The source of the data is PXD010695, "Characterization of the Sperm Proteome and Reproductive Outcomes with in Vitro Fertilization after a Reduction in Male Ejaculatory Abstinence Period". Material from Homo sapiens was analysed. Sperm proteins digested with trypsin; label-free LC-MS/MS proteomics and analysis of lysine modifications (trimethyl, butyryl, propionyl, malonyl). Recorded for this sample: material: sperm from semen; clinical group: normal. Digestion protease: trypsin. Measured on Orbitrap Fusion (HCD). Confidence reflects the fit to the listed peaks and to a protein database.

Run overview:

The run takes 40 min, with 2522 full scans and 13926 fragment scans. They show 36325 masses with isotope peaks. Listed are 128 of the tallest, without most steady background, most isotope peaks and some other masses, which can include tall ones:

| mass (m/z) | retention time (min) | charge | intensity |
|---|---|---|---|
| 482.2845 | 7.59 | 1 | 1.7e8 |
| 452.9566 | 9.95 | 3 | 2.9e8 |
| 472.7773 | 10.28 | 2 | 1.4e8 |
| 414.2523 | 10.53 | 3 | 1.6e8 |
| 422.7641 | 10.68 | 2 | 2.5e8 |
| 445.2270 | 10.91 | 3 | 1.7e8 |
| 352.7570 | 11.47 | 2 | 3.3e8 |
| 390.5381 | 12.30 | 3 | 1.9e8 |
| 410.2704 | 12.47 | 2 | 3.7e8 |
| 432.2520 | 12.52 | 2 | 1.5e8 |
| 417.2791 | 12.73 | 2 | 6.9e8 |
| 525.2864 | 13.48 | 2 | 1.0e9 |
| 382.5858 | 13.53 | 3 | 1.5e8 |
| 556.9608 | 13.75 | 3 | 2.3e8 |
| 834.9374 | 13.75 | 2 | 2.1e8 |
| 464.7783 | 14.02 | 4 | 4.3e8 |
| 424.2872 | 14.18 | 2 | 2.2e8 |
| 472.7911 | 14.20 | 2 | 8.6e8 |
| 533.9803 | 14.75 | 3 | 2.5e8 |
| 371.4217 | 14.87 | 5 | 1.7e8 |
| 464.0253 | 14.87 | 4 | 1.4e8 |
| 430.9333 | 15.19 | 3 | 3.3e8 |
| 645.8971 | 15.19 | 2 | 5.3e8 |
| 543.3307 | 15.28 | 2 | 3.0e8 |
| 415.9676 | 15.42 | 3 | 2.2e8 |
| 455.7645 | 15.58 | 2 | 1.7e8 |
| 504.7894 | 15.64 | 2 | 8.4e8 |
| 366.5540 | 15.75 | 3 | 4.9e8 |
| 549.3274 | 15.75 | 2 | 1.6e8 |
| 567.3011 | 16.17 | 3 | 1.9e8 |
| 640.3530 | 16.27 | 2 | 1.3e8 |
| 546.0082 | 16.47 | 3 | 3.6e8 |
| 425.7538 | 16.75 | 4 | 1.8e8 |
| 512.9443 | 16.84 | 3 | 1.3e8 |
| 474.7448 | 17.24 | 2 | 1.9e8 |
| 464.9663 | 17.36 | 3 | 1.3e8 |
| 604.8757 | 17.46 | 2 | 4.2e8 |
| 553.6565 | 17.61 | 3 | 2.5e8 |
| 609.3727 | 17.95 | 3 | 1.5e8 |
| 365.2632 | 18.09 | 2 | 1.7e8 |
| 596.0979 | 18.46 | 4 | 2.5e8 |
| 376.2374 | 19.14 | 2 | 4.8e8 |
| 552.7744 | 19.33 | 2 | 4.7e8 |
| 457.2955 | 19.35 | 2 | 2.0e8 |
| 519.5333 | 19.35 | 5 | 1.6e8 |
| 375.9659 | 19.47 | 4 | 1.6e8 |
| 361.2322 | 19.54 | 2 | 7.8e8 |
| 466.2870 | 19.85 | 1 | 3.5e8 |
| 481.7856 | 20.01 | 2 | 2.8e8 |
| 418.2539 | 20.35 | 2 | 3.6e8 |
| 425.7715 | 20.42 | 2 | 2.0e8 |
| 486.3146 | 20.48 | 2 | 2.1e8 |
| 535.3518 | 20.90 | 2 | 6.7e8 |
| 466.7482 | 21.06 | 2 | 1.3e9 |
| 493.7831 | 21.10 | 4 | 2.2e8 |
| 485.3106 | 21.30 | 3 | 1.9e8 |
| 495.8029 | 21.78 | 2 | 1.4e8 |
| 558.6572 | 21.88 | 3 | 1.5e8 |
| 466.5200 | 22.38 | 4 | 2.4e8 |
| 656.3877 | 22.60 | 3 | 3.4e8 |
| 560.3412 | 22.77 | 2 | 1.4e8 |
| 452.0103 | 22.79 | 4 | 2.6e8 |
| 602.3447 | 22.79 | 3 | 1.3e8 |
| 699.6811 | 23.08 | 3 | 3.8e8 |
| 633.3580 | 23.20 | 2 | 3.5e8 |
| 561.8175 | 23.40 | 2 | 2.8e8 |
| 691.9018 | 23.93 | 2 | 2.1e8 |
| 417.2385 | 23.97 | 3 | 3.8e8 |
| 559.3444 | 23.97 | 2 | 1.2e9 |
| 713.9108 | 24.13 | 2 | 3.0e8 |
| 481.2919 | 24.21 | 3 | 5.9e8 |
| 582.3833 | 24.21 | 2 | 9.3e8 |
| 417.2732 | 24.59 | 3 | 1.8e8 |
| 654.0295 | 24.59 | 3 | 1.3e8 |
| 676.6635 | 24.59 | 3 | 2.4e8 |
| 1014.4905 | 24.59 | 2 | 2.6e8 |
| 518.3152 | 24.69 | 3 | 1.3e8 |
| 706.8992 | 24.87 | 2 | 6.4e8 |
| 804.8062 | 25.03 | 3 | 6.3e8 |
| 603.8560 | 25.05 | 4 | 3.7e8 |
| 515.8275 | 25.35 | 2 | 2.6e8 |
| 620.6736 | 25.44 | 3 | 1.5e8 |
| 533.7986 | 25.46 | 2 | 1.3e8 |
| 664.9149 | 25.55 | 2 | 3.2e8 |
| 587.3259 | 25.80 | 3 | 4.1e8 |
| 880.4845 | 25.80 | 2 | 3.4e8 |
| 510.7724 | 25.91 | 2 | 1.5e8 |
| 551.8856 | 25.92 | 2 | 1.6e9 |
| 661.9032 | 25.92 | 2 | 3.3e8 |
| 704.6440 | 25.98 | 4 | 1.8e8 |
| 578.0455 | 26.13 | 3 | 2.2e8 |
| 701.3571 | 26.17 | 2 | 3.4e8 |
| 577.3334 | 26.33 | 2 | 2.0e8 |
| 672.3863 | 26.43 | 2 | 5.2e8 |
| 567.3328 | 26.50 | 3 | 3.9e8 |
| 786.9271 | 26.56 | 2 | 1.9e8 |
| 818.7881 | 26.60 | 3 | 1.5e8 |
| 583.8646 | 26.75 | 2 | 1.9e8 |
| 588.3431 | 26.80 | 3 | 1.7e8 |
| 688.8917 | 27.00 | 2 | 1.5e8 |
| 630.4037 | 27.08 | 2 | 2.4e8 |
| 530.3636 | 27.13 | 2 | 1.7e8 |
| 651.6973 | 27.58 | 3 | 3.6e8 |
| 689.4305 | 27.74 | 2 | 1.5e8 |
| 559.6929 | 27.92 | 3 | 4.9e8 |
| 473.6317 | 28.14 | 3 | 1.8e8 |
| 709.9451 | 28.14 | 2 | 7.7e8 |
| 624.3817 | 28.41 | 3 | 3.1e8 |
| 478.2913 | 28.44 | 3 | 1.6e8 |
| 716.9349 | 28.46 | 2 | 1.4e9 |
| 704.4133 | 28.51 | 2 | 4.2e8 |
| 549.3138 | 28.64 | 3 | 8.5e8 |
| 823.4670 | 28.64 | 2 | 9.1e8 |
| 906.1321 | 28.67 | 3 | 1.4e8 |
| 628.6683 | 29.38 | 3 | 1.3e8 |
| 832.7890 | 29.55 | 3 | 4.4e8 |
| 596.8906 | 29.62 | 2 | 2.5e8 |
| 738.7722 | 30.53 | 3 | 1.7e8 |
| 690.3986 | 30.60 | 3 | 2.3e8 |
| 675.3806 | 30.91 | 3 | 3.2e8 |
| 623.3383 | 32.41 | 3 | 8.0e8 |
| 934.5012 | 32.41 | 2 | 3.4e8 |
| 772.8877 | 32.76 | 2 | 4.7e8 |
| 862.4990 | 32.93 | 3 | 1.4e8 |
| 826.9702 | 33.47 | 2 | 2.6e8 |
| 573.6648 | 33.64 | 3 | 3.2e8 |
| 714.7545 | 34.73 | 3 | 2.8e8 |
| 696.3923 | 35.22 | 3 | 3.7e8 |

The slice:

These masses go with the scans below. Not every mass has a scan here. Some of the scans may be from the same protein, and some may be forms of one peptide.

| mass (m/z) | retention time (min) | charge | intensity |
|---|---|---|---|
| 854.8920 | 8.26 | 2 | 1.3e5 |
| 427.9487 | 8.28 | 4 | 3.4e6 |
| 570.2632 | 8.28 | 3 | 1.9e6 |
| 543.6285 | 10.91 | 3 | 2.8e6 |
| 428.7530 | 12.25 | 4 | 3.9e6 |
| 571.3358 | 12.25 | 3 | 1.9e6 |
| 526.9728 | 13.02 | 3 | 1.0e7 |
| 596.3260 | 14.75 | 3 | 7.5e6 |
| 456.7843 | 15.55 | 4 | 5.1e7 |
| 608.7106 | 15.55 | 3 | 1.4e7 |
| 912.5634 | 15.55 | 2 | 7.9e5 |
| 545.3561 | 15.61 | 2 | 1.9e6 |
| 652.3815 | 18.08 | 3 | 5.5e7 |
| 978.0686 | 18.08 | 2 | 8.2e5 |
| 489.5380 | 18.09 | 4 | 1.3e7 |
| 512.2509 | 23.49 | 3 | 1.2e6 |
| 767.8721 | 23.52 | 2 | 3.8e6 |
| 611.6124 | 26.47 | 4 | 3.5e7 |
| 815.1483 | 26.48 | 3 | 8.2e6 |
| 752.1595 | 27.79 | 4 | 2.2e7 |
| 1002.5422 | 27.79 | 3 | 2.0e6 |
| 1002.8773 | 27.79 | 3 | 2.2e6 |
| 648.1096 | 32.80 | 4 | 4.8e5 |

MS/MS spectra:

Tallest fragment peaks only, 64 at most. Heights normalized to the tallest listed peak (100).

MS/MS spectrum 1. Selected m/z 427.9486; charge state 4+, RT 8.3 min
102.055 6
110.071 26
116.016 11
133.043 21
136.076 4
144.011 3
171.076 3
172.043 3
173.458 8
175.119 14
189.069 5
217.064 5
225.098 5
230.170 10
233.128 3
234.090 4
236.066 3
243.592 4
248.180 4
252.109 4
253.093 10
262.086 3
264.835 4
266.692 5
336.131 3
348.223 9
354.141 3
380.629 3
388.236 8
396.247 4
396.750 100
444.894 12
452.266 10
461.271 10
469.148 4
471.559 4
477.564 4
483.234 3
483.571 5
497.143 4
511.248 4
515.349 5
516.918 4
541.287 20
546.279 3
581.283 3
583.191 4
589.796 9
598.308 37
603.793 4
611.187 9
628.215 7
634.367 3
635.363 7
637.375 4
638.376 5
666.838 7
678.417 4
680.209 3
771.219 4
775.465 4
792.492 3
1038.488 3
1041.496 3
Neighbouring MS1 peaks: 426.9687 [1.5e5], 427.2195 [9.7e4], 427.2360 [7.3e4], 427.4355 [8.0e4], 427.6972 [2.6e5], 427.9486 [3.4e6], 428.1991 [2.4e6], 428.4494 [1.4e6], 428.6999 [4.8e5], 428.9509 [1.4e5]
Interpretation: C(cam)TDHNC(cam)EPYK(tmt)R
Certainty: 0.99
Source protein: Zona pellucida-binding protein 1 (ZPBP, Q9BS86)
Fragment matches: 102.06: immonium E | 110.07: immonium H | 133.04: a1 | 136.08: immonium Y | 175.12: y1 | 225.10: DH-28 internal | 230.17: tag ion | 234.09: a2 | 252.11: HN internal | 253.09: DH internal | 262.09: b2 | 264.84: y4^3 | 266.69: y2^2 | 336.13: TDH-18 internal | 348.22: y3^2 | 354.14: TDH internal | 388.24: y4-17^2 | 396.75: y4^2 | 444.89: y8^3 | 452.27: y5-18^2 | 461.27: y5^2 | 483.23: y9^3 | 483.57: y9^3 13C | 515.35: y2-17 | 516.92: y10^3 | 541.29: y6^2 | 589.80: y7-17^2 | 598.31: y7^2 | 611.19: b5-17 | 628.22: b5 | 666.84: y8^2 | 678.42: y3-17 | 771.22: b6-17 | 775.47: y4-17 | 792.49: y4

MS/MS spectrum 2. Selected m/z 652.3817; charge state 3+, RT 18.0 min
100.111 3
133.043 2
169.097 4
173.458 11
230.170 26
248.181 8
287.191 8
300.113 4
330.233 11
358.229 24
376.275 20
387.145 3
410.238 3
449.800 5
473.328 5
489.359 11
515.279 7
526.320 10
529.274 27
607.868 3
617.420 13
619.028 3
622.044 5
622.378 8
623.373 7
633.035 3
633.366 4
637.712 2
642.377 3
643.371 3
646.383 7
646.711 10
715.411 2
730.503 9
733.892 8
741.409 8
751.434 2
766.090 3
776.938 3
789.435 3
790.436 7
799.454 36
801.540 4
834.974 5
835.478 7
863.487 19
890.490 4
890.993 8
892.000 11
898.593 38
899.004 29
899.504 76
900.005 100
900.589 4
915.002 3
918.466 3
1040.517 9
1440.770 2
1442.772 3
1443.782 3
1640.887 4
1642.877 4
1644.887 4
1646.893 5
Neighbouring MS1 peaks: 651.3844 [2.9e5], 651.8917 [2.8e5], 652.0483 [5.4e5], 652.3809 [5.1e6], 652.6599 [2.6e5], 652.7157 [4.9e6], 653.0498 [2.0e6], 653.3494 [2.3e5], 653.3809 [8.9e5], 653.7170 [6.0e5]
Interpretation: (tmt)-GAPAQSC(cam)RPALQIK(tmt)
Certainty: 0.99
Source protein: Stabilizer of axonemal microtubules 1 (SAXO1, Q8IYX7)
Fragment matches: 133.04: immonium C(cam) | 169.10: AP internal | 230.17: tag ion | 287.19: b1 | 330.23: a2 | 358.23: b2 | 376.28: y1 | 410.24: PALQ internal | 449.80: y6^2 | 489.36: y2 | 526.32: b4 | 529.27: b8^2 | 607.87: y8^2 | 617.42: y3 | 642.38: y9-18^2 | 646.38: p-18^3 | 646.71: p-17^3 | 715.41: y10^2 | 730.50: y4 | 733.89: b12^2 | 741.41: b6 | 790.44: b13^2 | 799.45: y12^2 | 801.54: y5 | 834.97: y13^2 | 835.48: y13^2 13C | 898.59: y6 | 1040.52: b8-17

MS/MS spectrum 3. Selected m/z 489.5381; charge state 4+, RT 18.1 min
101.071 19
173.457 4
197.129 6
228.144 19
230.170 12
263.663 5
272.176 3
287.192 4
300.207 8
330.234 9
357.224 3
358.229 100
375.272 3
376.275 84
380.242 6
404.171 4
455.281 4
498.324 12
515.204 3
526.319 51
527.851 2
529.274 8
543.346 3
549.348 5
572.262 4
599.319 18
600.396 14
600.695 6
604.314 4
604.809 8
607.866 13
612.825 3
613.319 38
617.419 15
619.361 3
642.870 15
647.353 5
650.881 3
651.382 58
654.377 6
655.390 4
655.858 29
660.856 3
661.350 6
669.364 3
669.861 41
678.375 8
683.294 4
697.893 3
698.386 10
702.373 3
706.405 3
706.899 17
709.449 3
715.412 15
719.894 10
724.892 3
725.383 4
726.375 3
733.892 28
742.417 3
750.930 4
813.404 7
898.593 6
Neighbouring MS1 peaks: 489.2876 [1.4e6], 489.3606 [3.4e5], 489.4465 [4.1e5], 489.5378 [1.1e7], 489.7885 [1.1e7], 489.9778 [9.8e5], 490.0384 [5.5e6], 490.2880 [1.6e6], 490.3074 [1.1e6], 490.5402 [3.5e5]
Same neutral mass as scan 2, at another charge and at about the same time. Recurring here: scan 2's b4, b8^2, b12^2, y1, y3, y6, y8^2 and y10^2.
Interpretation: (tmt)-GAPAQSC(cam)RPALQIK(tmt)
Certainty: 0.99
Source protein: Stabilizer of axonemal microtubules 1 (SAXO1, Q8IYX7)
Fragment matches: 101.07: immonium Q | 230.17: tag ion | 287.19: b1 | 330.23: a2 | 358.23: b2 | 376.28: y1 | 404.17: SC(cam)R internal | 455.28: b3 | 498.32: a4 | 526.32: b4 | 527.85: y7^2 | 529.27: b8^2 | 600.40: y3-17 | 604.31: b10-18^2 | 604.81: b10-17^2 | 607.87: y8^2 | 613.32: b10^2 | 617.42: y3 | 642.87: y9-17^2 | 651.38: y9^2 | 654.38: b5 | 660.86: b11-18^2 | 661.35: b11-17^2 | 669.86: b11^2 | 706.41: y10-18^2 | 706.90: y10-17^2 | 715.41: y10^2 | 724.89: b12-18^2 | 725.38: b12-17^2 | 733.89: b12^2 | 742.42: y11-17^2 | 750.93: y11^2 | 898.59: y6

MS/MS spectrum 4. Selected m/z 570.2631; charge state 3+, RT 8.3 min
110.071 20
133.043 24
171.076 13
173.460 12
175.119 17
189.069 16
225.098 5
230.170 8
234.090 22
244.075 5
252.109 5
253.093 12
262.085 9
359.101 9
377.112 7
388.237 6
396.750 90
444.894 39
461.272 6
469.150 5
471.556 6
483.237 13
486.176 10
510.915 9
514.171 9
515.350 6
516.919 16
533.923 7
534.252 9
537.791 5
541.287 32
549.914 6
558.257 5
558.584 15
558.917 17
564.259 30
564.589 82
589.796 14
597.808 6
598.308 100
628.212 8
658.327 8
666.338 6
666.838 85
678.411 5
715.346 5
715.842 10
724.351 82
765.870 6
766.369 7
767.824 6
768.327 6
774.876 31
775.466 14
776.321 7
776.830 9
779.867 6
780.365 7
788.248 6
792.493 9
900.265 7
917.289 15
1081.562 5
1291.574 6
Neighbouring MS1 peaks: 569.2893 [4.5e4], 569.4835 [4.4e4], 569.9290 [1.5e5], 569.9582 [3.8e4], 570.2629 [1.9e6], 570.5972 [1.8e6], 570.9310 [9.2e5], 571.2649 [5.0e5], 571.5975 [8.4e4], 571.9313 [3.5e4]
Same neutral mass as scan 1, at another charge and at about the same time. The peaks in common include that scan's y4^2, y5^2, y6^2, y7^2, y8^2, y8^3, y9^3 and y10^3.
Interpretation: C(cam)TDHNC(cam)EPYK(tmt)R
Certainty: 0.99
Source protein: Zona pellucida-binding protein 1 (ZPBP, Q9BS86)
Fragment matches: 110.07: immonium H | 133.04: a1 | 175.12: y1 | 225.10: DH-28 internal | 230.17: tag ion | 234.09: a2 | 244.08: b2-18 | 252.11: HN internal | 253.09: DH internal | 262.09: b2 | 359.10: b3-18 | 377.11: b3 | 388.24: y4-17^2 | 396.75: y4^2 | 444.89: y8^3 | 461.27: y5^2 | 483.24: y9^3 | 486.18: a4 | 514.17: b4 | 515.35: y2-17 | 516.92: y10^3 | 541.29: y6^2 | 564.26: p-18^3 | 564.59: p-17^3 | 589.80: y7-17^2 | 598.31: y7^2 | 628.21: b5 | 658.33: y8-17^2 | 666.84: y8^2 | 678.41: y3-17 | 715.35: y9-18^2 | 715.84: y9-17^2 | 724.35: y9^2 | 765.87: y10-18^2 | 766.37: y10-18^2 13C | 774.88: y10^2 | 775.47: y4-17 | 788.25: b6 | 792.49: y4 | 900.27: b7-17 | 917.29: b7 | 1081.56: y6

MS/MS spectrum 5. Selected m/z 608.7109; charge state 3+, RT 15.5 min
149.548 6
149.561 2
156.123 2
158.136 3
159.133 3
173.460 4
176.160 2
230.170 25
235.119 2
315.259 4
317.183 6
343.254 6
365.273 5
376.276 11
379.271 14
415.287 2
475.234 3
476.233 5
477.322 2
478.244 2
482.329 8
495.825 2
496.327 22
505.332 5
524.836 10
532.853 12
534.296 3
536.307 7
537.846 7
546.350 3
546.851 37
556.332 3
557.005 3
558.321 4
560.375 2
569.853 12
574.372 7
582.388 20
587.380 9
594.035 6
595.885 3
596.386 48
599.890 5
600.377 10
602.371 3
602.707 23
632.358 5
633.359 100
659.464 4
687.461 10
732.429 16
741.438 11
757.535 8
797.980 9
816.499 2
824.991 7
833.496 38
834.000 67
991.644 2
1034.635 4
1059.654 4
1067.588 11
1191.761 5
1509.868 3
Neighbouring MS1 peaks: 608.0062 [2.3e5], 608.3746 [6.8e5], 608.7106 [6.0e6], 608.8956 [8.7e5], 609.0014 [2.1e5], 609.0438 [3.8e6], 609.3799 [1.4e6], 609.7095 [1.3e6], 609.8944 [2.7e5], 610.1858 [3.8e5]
Interpretation: (tmt)-IGK(tmt)PHTVPC(cam)K(tmt)
Certainty: 0.99
Source protein: Small ribosomal subunit protein uS5 (RPS2, P15880)
Fragment matches: 230.17: tag ion | 235.12: PH internal | 315.26: a1 | 317.18: y3^2 | 343.25: b1 | 376.28: y1 | 379.27: b3^2 | 415.29: GK(tmt) internal | 496.33: b5^2 | 534.30: y7^2 | 536.31: y2 | 537.85: b6-18^2 | 546.85: b6^2 | 587.38: b7-18^2 | 596.39: b7^2 | 602.71: p-18^3 | 633.36: y3 | 732.43: y4 | 741.44: y9^2 | 757.54: b3 | 991.64: b5 | 1067.59: y7 | 1191.76: b7

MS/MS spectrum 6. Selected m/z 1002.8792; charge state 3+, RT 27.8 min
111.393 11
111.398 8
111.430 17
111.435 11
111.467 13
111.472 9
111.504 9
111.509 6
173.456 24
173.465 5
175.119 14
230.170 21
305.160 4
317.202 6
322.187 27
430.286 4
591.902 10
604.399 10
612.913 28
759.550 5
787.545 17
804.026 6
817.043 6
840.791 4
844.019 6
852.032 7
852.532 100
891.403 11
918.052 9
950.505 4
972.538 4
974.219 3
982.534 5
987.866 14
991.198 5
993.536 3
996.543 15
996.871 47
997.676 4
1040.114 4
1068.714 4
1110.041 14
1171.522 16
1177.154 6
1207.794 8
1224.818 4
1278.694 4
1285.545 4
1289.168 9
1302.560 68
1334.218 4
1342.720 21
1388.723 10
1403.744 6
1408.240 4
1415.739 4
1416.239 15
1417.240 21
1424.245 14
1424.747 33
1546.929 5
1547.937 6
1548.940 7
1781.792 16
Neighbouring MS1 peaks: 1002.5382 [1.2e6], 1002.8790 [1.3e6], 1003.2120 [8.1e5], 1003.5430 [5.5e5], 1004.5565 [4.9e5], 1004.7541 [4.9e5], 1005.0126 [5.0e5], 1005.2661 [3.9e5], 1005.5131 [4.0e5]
Interpretation: (tmt)-SLK(tmt)PLARPPGLDMPFC(cam)NTTEFR picked at isotope +1
Certainty: 0.99
Source protein: Stabilizer of axonemal microtubules 1 (SAXO1, Q8IYX7)
Fragment matches: 175.12: y1 | 230.17: tag ion | 305.16: y2-17 | 317.20: b1 | 322.19: y2 | 430.29: b2 | 604.40: b7-17^2 | 612.91: b7^2 | 759.55: a3 | 787.55: b3 | 844.02: b12-17^2 | 852.53: b12^2 | 891.40: y15^2 | 918.05: b13^2 | 996.54: p-18^3 | 996.87: p-17^3 | 997.68: b5 | 1040.11: b15^2 | 1068.71: b6 | 1110.04: y19^2 | 1171.52: y9 | 1177.15: b17^2 | 1207.79: b7-17 | 1224.82: b7 | 1285.55: y10-17 | 1302.56: y10 | 1342.72: b20^2 | 1781.79: y15

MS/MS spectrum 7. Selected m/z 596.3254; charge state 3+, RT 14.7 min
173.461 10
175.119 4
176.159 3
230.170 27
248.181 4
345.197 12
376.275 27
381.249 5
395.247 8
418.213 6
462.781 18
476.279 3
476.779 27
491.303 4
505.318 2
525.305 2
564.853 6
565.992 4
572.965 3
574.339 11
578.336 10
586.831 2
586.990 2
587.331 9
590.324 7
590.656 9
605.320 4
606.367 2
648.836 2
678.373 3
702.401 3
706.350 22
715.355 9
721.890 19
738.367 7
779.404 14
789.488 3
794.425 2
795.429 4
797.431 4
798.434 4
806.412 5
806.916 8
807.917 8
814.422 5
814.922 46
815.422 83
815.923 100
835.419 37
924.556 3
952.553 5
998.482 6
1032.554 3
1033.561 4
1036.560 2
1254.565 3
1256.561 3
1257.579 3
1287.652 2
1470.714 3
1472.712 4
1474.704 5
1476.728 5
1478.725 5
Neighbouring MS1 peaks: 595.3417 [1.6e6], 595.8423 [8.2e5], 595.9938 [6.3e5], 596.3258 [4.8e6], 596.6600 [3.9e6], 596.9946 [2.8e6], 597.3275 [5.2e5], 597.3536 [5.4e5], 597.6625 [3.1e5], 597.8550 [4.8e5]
Interpretation: (tmt)-DSK(tmt)YPC(cam)SDK(tmt)
Certainty: 0.99
Source protein: Stabilizer of axonemal microtubules 1 (SAXO1, Q8IYX7)
Fragment matches: 230.17: tag ion | 345.20: b1 | 376.28: y1 | 395.25: b3^2 | 418.21: y5^2 | 476.78: b4^2 | 491.30: y2 | 525.31: b5^2 | 578.34: y3 | 590.32: p-18^3 | 590.66: p-17^3 | 605.32: b6^2 | 648.84: b7^2 | 678.37: y7^2 | 706.35: b8^2 | 721.89: y8^2 | 738.37: y4 | 789.49: b3 | 835.42: y5 | 924.56: a4 | 952.55: b4 | 998.48: y6

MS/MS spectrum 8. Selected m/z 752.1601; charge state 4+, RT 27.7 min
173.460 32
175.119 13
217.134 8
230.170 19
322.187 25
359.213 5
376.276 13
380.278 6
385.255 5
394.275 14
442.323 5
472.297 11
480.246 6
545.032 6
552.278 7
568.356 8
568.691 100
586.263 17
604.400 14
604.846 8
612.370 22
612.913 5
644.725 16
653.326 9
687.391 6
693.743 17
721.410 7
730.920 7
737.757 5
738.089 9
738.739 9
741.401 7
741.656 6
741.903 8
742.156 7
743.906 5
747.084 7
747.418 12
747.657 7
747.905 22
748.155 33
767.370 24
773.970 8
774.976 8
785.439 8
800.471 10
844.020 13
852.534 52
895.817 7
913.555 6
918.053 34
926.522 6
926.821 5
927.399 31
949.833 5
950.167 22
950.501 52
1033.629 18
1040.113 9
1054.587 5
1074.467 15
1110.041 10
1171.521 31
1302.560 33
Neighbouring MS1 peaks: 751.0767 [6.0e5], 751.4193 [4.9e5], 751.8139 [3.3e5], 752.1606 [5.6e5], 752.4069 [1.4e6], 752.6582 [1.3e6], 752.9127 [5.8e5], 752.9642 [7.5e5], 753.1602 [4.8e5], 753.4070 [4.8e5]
Interpretation: (tmt)-SLK(tmt)PLARPPGLDMPFC(cam)NTTEFR
Certainty: 0.99
Source protein: Stabilizer of axonemal microtubules 1 (SAXO1, Q8IYX7)
Fragment matches: 175.12: y1 | 230.17: tag ion | 322.19: y2 | 394.28: b3^2 | 480.25: PPGLD internal | 552.28: y4 | 568.69: b12^3 | 586.26: y9^2 | 604.40: b7-17^2 | 612.37: b13^3 | 612.91: b7^2 | 644.73: b14^3 | 653.33: y5 | 693.74: b15^3 | 747.08: b16^3 | 747.42: b16^3 13C | 747.66: p-18^4 | 747.91: p-17^4 | 748.16: p-17^4 13C | 767.37: y6 | 844.02: b12-17^2 | 852.53: b12^2 | 918.05: b13^2 | 927.40: y7 | 1040.11: b15^2 | 1074.47: y8 | 1110.04: y19^2 | 1171.52: y9 | 1302.56: y10

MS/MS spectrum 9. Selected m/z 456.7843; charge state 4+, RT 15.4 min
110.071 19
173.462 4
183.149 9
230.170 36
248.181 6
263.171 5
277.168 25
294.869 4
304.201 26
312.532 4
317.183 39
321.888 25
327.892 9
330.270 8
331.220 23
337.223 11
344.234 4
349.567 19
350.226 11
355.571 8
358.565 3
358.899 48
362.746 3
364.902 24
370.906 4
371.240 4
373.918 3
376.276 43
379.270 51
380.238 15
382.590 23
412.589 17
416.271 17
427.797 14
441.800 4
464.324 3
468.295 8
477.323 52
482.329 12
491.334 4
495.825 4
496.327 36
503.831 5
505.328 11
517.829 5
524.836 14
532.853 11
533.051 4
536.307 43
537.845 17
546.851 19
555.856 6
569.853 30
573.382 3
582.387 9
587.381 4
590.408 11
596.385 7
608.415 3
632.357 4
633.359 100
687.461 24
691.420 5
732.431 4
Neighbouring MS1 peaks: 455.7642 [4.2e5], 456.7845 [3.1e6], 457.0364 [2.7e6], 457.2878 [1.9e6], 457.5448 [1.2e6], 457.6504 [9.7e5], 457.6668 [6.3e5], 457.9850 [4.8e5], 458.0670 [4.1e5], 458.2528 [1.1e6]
The same neutral mass as scan 5, in a different charge state and at about the same time. Recurring here: scan 5's b5^2, b6^2, b7^2, y1, y2, y3, y3^2 and y4.
Interpretation: (tmt)-IGK(tmt)PHTVPC(cam)K(tmt)
Certainty: 0.99
Source protein: Small ribosomal subunit protein uS5 (RPS2, P15880)
Fragment matches: 110.07: immonium H | 230.17: tag ion | 317.18: y3^2 | 331.22: b5^3 | 364.90: b6^3 | 376.28: y1 | 379.27: b3^2 | 427.80: b4^2 | 496.33: b5^2 | 536.31: y2 | 537.85: b6-18^2 | 546.85: b6^2 | 587.38: b7-18^2 | 596.39: b7^2 | 633.36: y3 | 732.43: y4

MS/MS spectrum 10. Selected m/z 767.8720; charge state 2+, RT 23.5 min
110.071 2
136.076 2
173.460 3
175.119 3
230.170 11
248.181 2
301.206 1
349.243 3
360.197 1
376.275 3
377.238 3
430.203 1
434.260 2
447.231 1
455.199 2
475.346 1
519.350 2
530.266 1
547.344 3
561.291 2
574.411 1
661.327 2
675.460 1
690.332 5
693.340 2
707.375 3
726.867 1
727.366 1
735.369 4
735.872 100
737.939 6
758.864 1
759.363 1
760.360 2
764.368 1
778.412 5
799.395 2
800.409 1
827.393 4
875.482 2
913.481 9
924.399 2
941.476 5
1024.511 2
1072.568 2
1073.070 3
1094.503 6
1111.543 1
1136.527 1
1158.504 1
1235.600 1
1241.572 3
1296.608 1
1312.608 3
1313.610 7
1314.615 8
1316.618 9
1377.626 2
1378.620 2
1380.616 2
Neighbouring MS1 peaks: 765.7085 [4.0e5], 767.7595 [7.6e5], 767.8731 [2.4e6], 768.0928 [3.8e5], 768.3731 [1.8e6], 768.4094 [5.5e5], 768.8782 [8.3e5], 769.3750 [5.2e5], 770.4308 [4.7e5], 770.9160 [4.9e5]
Interpretation: (tmt)-FGLC(cam)AYM(ox)SQGR
Certainty: 0.90
Source protein: Valine--tRNA ligase (VARS1, P26640)
Fragment matches: 136.08: immonium Y | 175.12: y1 | 230.17: tag ion | 349.24: a1 | 360.20: y3 | 377.24: b1 | 430.20: y4-17 | 434.26: b2 | 447.23: y4 | 519.35: a3 | 530.27: y5-64 | 547.34: b3 | 707.38: b4 | 735.87: p-64^2 | 758.86: p-18^2 | 759.36: p-17^2 | 764.37: y7-64 | 778.41: b5 | 913.48: a6 | 924.40: y8-64 | 941.48: b6 | 1024.51: b7-64 | 1094.50: y10-64 | 1111.54: b8-64 | 1158.50: y10

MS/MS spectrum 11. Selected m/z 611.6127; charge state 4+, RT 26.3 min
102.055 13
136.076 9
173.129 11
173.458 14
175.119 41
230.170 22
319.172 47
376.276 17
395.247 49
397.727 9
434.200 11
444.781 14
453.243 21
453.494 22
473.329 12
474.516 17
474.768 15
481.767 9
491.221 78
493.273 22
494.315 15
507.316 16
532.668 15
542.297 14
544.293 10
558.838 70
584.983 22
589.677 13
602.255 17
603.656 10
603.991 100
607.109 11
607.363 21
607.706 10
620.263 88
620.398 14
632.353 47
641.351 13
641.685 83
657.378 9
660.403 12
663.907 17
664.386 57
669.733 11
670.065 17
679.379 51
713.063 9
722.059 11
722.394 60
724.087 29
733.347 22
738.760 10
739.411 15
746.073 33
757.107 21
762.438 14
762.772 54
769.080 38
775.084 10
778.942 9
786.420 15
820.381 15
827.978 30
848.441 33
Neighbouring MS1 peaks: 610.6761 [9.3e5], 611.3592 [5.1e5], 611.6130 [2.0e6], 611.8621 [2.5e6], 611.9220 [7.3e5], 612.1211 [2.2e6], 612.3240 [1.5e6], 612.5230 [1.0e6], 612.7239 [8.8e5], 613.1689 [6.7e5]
Interpretation: (tmt)-SK(tmt)DVVEPLLRPQWYVR
Certainty: 0.99
Source protein: Valine--tRNA ligase (VARS1, P26640)
Fragment matches: 102.06: immonium E | 136.08: immonium Y | 175.12: y1 | 230.17: tag ion | 395.25: b3^2 | 444.78: b4^2 | 494.32: b5^2 | 532.67: b10^3 | 558.84: b6^2 | 607.11: p-18^4 | 607.36: b7^2 | 607.71: b12^3 | 663.91: b8^2 | 664.39: y10^2 | 669.73: b13^3 | 670.07: b13^3 13C | 724.09: b14^3 | 757.11: b15^3 | 827.98: y13^2 | 848.44: y6

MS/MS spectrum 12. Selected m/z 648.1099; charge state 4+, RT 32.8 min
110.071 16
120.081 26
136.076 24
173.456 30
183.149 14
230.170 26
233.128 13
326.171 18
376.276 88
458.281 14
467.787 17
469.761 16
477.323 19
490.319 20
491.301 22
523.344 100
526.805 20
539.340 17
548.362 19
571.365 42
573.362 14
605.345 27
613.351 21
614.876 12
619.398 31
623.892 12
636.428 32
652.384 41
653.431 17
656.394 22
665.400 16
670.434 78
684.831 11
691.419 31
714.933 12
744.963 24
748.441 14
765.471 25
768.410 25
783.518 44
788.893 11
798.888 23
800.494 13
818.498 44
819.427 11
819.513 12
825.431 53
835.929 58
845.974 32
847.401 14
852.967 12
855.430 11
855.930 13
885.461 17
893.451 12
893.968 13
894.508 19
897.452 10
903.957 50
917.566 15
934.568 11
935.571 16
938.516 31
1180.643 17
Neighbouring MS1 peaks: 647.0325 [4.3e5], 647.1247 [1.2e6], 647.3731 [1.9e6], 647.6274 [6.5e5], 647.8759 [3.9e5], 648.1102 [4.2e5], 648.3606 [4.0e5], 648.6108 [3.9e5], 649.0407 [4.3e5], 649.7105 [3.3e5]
Interpretation: (tmt)-DILVLPLDLTDTGSHEAATK(tmt) plus a sodium ion in place of a proton (+21.982 Da), site not determined
Certainty: 0.90
Source protein: Dehydrogenase/reductase SDR family member 7 (DHRS7, Q9Y394)
Fragment matches: 110.07: immonium H | 230.17: tag ion | 326.17: PLD internal | 376.28: y1 | 458.28: b2 | 477.32: y2 | 548.36: y3 | 571.37: b3 | 619.40: y4 | 670.43: b4 | 684.83: y11^2 | 748.44: y5 | 783.52: b5 | 798.89: y13^2 | 855.43: y14^2 | 855.93: y14^2 13C | 903.96: y15^2

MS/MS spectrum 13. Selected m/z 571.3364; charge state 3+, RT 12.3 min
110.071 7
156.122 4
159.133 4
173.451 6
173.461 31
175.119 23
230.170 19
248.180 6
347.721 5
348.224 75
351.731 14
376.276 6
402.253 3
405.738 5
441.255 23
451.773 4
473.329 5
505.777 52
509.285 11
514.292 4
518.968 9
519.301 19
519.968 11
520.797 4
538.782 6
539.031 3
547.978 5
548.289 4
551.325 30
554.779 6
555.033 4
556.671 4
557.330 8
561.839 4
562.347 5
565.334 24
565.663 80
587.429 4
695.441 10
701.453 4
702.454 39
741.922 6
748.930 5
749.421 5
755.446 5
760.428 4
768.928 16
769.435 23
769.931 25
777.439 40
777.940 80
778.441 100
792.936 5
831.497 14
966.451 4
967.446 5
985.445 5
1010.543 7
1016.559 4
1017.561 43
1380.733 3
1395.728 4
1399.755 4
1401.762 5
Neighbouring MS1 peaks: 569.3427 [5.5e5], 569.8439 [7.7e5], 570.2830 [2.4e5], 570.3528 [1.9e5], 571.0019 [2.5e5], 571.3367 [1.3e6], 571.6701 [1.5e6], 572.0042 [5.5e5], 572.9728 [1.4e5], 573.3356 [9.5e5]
Interpretation: (tmt)-K(tmt)DEADYK(tmt)R
Certainty: 0.99
Source protein: Dynein axonemal light chain 4 (DNAL4, O96015)
Fragment matches: 175.12: y1 | 230.17: tag ion | 348.22: y3^2 | 351.73: b2^2 | 405.74: y4^2 | 441.26: y5^2 | 451.77: b4^2 | 505.78: y6^2 | 509.29: b5^2 | 554.78: y7-17^2 | 565.33: p-18^3 | 565.66: p-17^3 | 587.43: b1 | 695.44: y3 | 702.45: b2 | 831.50: b3 | 1010.54: y6 | 1017.56: b5

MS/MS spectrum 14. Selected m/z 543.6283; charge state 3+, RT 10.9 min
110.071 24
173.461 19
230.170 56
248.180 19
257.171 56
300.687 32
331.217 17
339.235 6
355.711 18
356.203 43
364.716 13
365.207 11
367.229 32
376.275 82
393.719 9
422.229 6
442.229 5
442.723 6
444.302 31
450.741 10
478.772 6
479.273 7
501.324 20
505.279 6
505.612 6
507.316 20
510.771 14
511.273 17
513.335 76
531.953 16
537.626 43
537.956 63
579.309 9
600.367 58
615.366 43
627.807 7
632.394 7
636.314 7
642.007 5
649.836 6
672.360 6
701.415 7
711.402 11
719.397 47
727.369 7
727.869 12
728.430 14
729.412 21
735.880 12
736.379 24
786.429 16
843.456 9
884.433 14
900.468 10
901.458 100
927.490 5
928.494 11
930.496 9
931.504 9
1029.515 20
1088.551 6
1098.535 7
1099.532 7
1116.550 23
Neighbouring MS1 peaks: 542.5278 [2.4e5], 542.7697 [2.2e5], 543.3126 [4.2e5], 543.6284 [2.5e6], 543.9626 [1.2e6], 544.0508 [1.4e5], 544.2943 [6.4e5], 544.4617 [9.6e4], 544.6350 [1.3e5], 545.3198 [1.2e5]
Interpretation: (tmt)-TIGNNGDQSHK(tmt)
Certainty: 0.90
Source protein: Dehydrogenase/reductase SDR family member 7 (DHRS7, Q9Y394)
Fragment matches: 110.07: immonium H | 230.17: tag ion | 257.17: y2^2 | 300.69: y3^2 | 331.22: b1 | 355.71: y4-18^2 | 356.20: y4-17^2 | 364.72: y4^2 | 376.28: y1 | 422.23: y5^2 | 442.23: y6-17^2 | 444.30: b2 | 450.74: y6^2 | 501.32: b3 | 513.34: y2 | 537.63: p-18^3 | 537.96: p-17^3 | 600.37: y3 | 615.37: b4 | 649.84: y10^2 | 701.42: a5 | 711.40: b5-18 | 728.43: y4 | 729.41: b5 | 786.43: b6 | 843.46: y5 | 884.43: b7-17 | 900.47: y6 | 901.46: b7 | 1029.52: b8 | 1088.55: a9 | 1098.54: b9-18 | 1099.53: b9-18 13C | 1116.55: b9

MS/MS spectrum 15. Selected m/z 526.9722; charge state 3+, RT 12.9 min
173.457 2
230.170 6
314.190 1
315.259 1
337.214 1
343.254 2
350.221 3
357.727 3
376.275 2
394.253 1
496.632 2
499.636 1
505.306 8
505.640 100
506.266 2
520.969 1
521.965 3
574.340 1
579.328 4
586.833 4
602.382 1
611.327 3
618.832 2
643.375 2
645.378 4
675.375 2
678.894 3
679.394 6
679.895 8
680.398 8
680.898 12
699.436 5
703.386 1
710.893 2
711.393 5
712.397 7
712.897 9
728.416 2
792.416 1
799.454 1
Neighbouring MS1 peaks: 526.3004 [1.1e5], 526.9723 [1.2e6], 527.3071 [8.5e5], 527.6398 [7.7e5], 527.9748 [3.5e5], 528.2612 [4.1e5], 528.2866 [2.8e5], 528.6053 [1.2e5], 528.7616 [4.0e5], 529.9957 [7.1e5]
Interpretation: (tmt)-LGSSAM(ox)APSRK(tmt)
Certainty: 0.90
Source protein: Isoform 2 of Triosephosphate isomerase (TPI1, P60174-3)
Fragment matches: 230.17: tag ion | 315.26: a1 | 343.25: b1 | 350.22: y4-17^2 | 376.28: y1 | 394.25: y5^2 | 505.64: p-64^3 | 520.97: p-18^3 | 574.34: b4 | 586.83: y10-64^2 | 602.38: y3-17 | 618.83: y10^2 | 645.38: b5 | 699.44: y4-17 | 728.42: b6-64 | 792.42: b6 | 799.45: b7-64

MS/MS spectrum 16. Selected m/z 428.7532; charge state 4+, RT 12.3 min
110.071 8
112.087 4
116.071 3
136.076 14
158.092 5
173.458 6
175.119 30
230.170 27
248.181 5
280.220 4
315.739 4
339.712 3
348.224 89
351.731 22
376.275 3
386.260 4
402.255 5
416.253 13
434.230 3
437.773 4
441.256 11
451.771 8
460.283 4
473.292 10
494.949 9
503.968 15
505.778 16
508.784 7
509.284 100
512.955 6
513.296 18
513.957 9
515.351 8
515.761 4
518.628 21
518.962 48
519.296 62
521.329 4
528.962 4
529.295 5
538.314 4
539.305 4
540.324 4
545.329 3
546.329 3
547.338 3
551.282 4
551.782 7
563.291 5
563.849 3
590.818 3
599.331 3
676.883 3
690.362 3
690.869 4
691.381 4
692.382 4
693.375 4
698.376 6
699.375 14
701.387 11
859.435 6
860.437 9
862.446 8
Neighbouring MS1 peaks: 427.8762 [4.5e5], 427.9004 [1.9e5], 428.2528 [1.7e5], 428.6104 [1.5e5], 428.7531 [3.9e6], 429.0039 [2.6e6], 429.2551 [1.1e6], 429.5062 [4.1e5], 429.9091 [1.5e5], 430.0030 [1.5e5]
Same neutral mass as scan 13, at another charge and at about the same time. Shared peaks include that scan's b2^2, b4^2, b5^2, y1, y3^2, y5^2 and y6^2.
Interpretation: (tmt)-K(tmt)DEADYK(tmt)R
Certainty: 0.99
Source protein: Dynein axonemal light chain 4 (DNAL4, O96015)
Fragment matches: 112.09: immonium R-17 | 136.08: immonium Y | 158.09: y1-17 | 175.12: y1 | 230.17: tag ion | 339.71: y3-17^2 | 348.22: y3^2 | 351.73: b2^2 | 416.25: b3^2 | 441.26: y5^2 | 451.77: b4^2 | 505.78: y6^2 | 509.28: b5^2 | 513.30: b7^3 | 515.35: y2-17 | 521.33: YK(tmt) internal | 563.29: y7^2 | 590.82: b6^2

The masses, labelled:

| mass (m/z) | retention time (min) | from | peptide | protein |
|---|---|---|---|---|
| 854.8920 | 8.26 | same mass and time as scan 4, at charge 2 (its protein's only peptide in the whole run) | C(cam)TDHNC(cam)EPYK(tmt)R | ZPBP (rests on one peptide) |
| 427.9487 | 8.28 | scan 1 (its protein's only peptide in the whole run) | C(cam)TDHNC(cam)EPYK(tmt)R | ZPBP (rests on one peptide) |
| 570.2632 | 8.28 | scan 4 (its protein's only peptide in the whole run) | C(cam)TDHNC(cam)EPYK(tmt)R | ZPBP (rests on one peptide) |
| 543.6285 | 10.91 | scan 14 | (tmt)-TIGNNGDQSHK(tmt) | DHRS7 |
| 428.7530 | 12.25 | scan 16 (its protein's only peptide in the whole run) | (tmt)-K(tmt)DEADYK(tmt)R | DNAL4 (rests on one peptide) |
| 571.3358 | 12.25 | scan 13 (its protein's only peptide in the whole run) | (tmt)-K(tmt)DEADYK(tmt)R | DNAL4 (rests on one peptide) |
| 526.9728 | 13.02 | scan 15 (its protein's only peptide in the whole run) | (tmt)-LGSSAM(ox)APSRK(tmt) | TPI1 (rests on one peptide) |
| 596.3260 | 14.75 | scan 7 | (tmt)-DSK(tmt)YPC(cam)SDK(tmt) | SAXO1 |
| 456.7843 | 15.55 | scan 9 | (tmt)-IGK(tmt)PHTVPC(cam)K(tmt) | RPS2 |
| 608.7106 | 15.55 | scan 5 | (tmt)-IGK(tmt)PHTVPC(cam)K(tmt) | RPS2 |
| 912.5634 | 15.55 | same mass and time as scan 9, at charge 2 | (tmt)-IGK(tmt)PHTVPC(cam)K(tmt) | RPS2 |
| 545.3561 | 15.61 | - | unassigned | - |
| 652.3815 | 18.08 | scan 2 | (tmt)-GAPAQSC(cam)RPALQIK(tmt) | SAXO1 |
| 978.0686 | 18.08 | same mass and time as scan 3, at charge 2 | (tmt)-GAPAQSC(cam)RPALQIK(tmt) | SAXO1 |
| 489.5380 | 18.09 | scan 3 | (tmt)-GAPAQSC(cam)RPALQIK(tmt) | SAXO1 |
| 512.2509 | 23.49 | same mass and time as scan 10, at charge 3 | (tmt)-FGLC(cam)AYM(ox)SQGR | VARS1 |
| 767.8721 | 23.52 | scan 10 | (tmt)-FGLC(cam)AYM(ox)SQGR | VARS1 |
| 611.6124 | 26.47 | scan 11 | (tmt)-SK(tmt)DVVEPLLRPQWYVR | VARS1 |
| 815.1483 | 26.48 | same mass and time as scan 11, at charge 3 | (tmt)-SK(tmt)DVVEPLLRPQWYVR | VARS1 |
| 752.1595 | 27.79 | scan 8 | (tmt)-SLK(tmt)PLARPPGLDMPFC(cam)NTTEFR | SAXO1 |
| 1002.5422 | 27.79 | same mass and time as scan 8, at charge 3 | (tmt)-SLK(tmt)PLARPPGLDMPFC(cam)NTTEFR | SAXO1 |
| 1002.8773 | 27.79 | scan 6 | (tmt)-SLK(tmt)PLARPPGLDMPFC(cam)NTTEFR picked at isotope +1 | SAXO1 |
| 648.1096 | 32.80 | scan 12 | (tmt)-DILVLPLDLTDTGSHEAATK(tmt) and a sodium ion in place of a proton (+21.982 Da), position not fixed by the fragments | DHRS7 |

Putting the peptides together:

- Scans 2, 3, 6, 7 and 8: 3 peptides of Stabilizer of axonemal microtubules 1 (SAXO1, Q8IYX7). These scans cover residues 124-132, 254-275 and 316-329 of its 474 residues.
- Scans 10 and 11: 2 peptides of Valine--tRNA ligase (VARS1, P26640). These scans cover residues 666-681 and 924-934 of its 1264 residues.
- Scans 12 and 14: 2 peptides of Dehydrogenase/reductase SDR family member 7 (DHRS7, Q9Y394). These scans cover residues 104-123 and 253-263 of its 339 residues.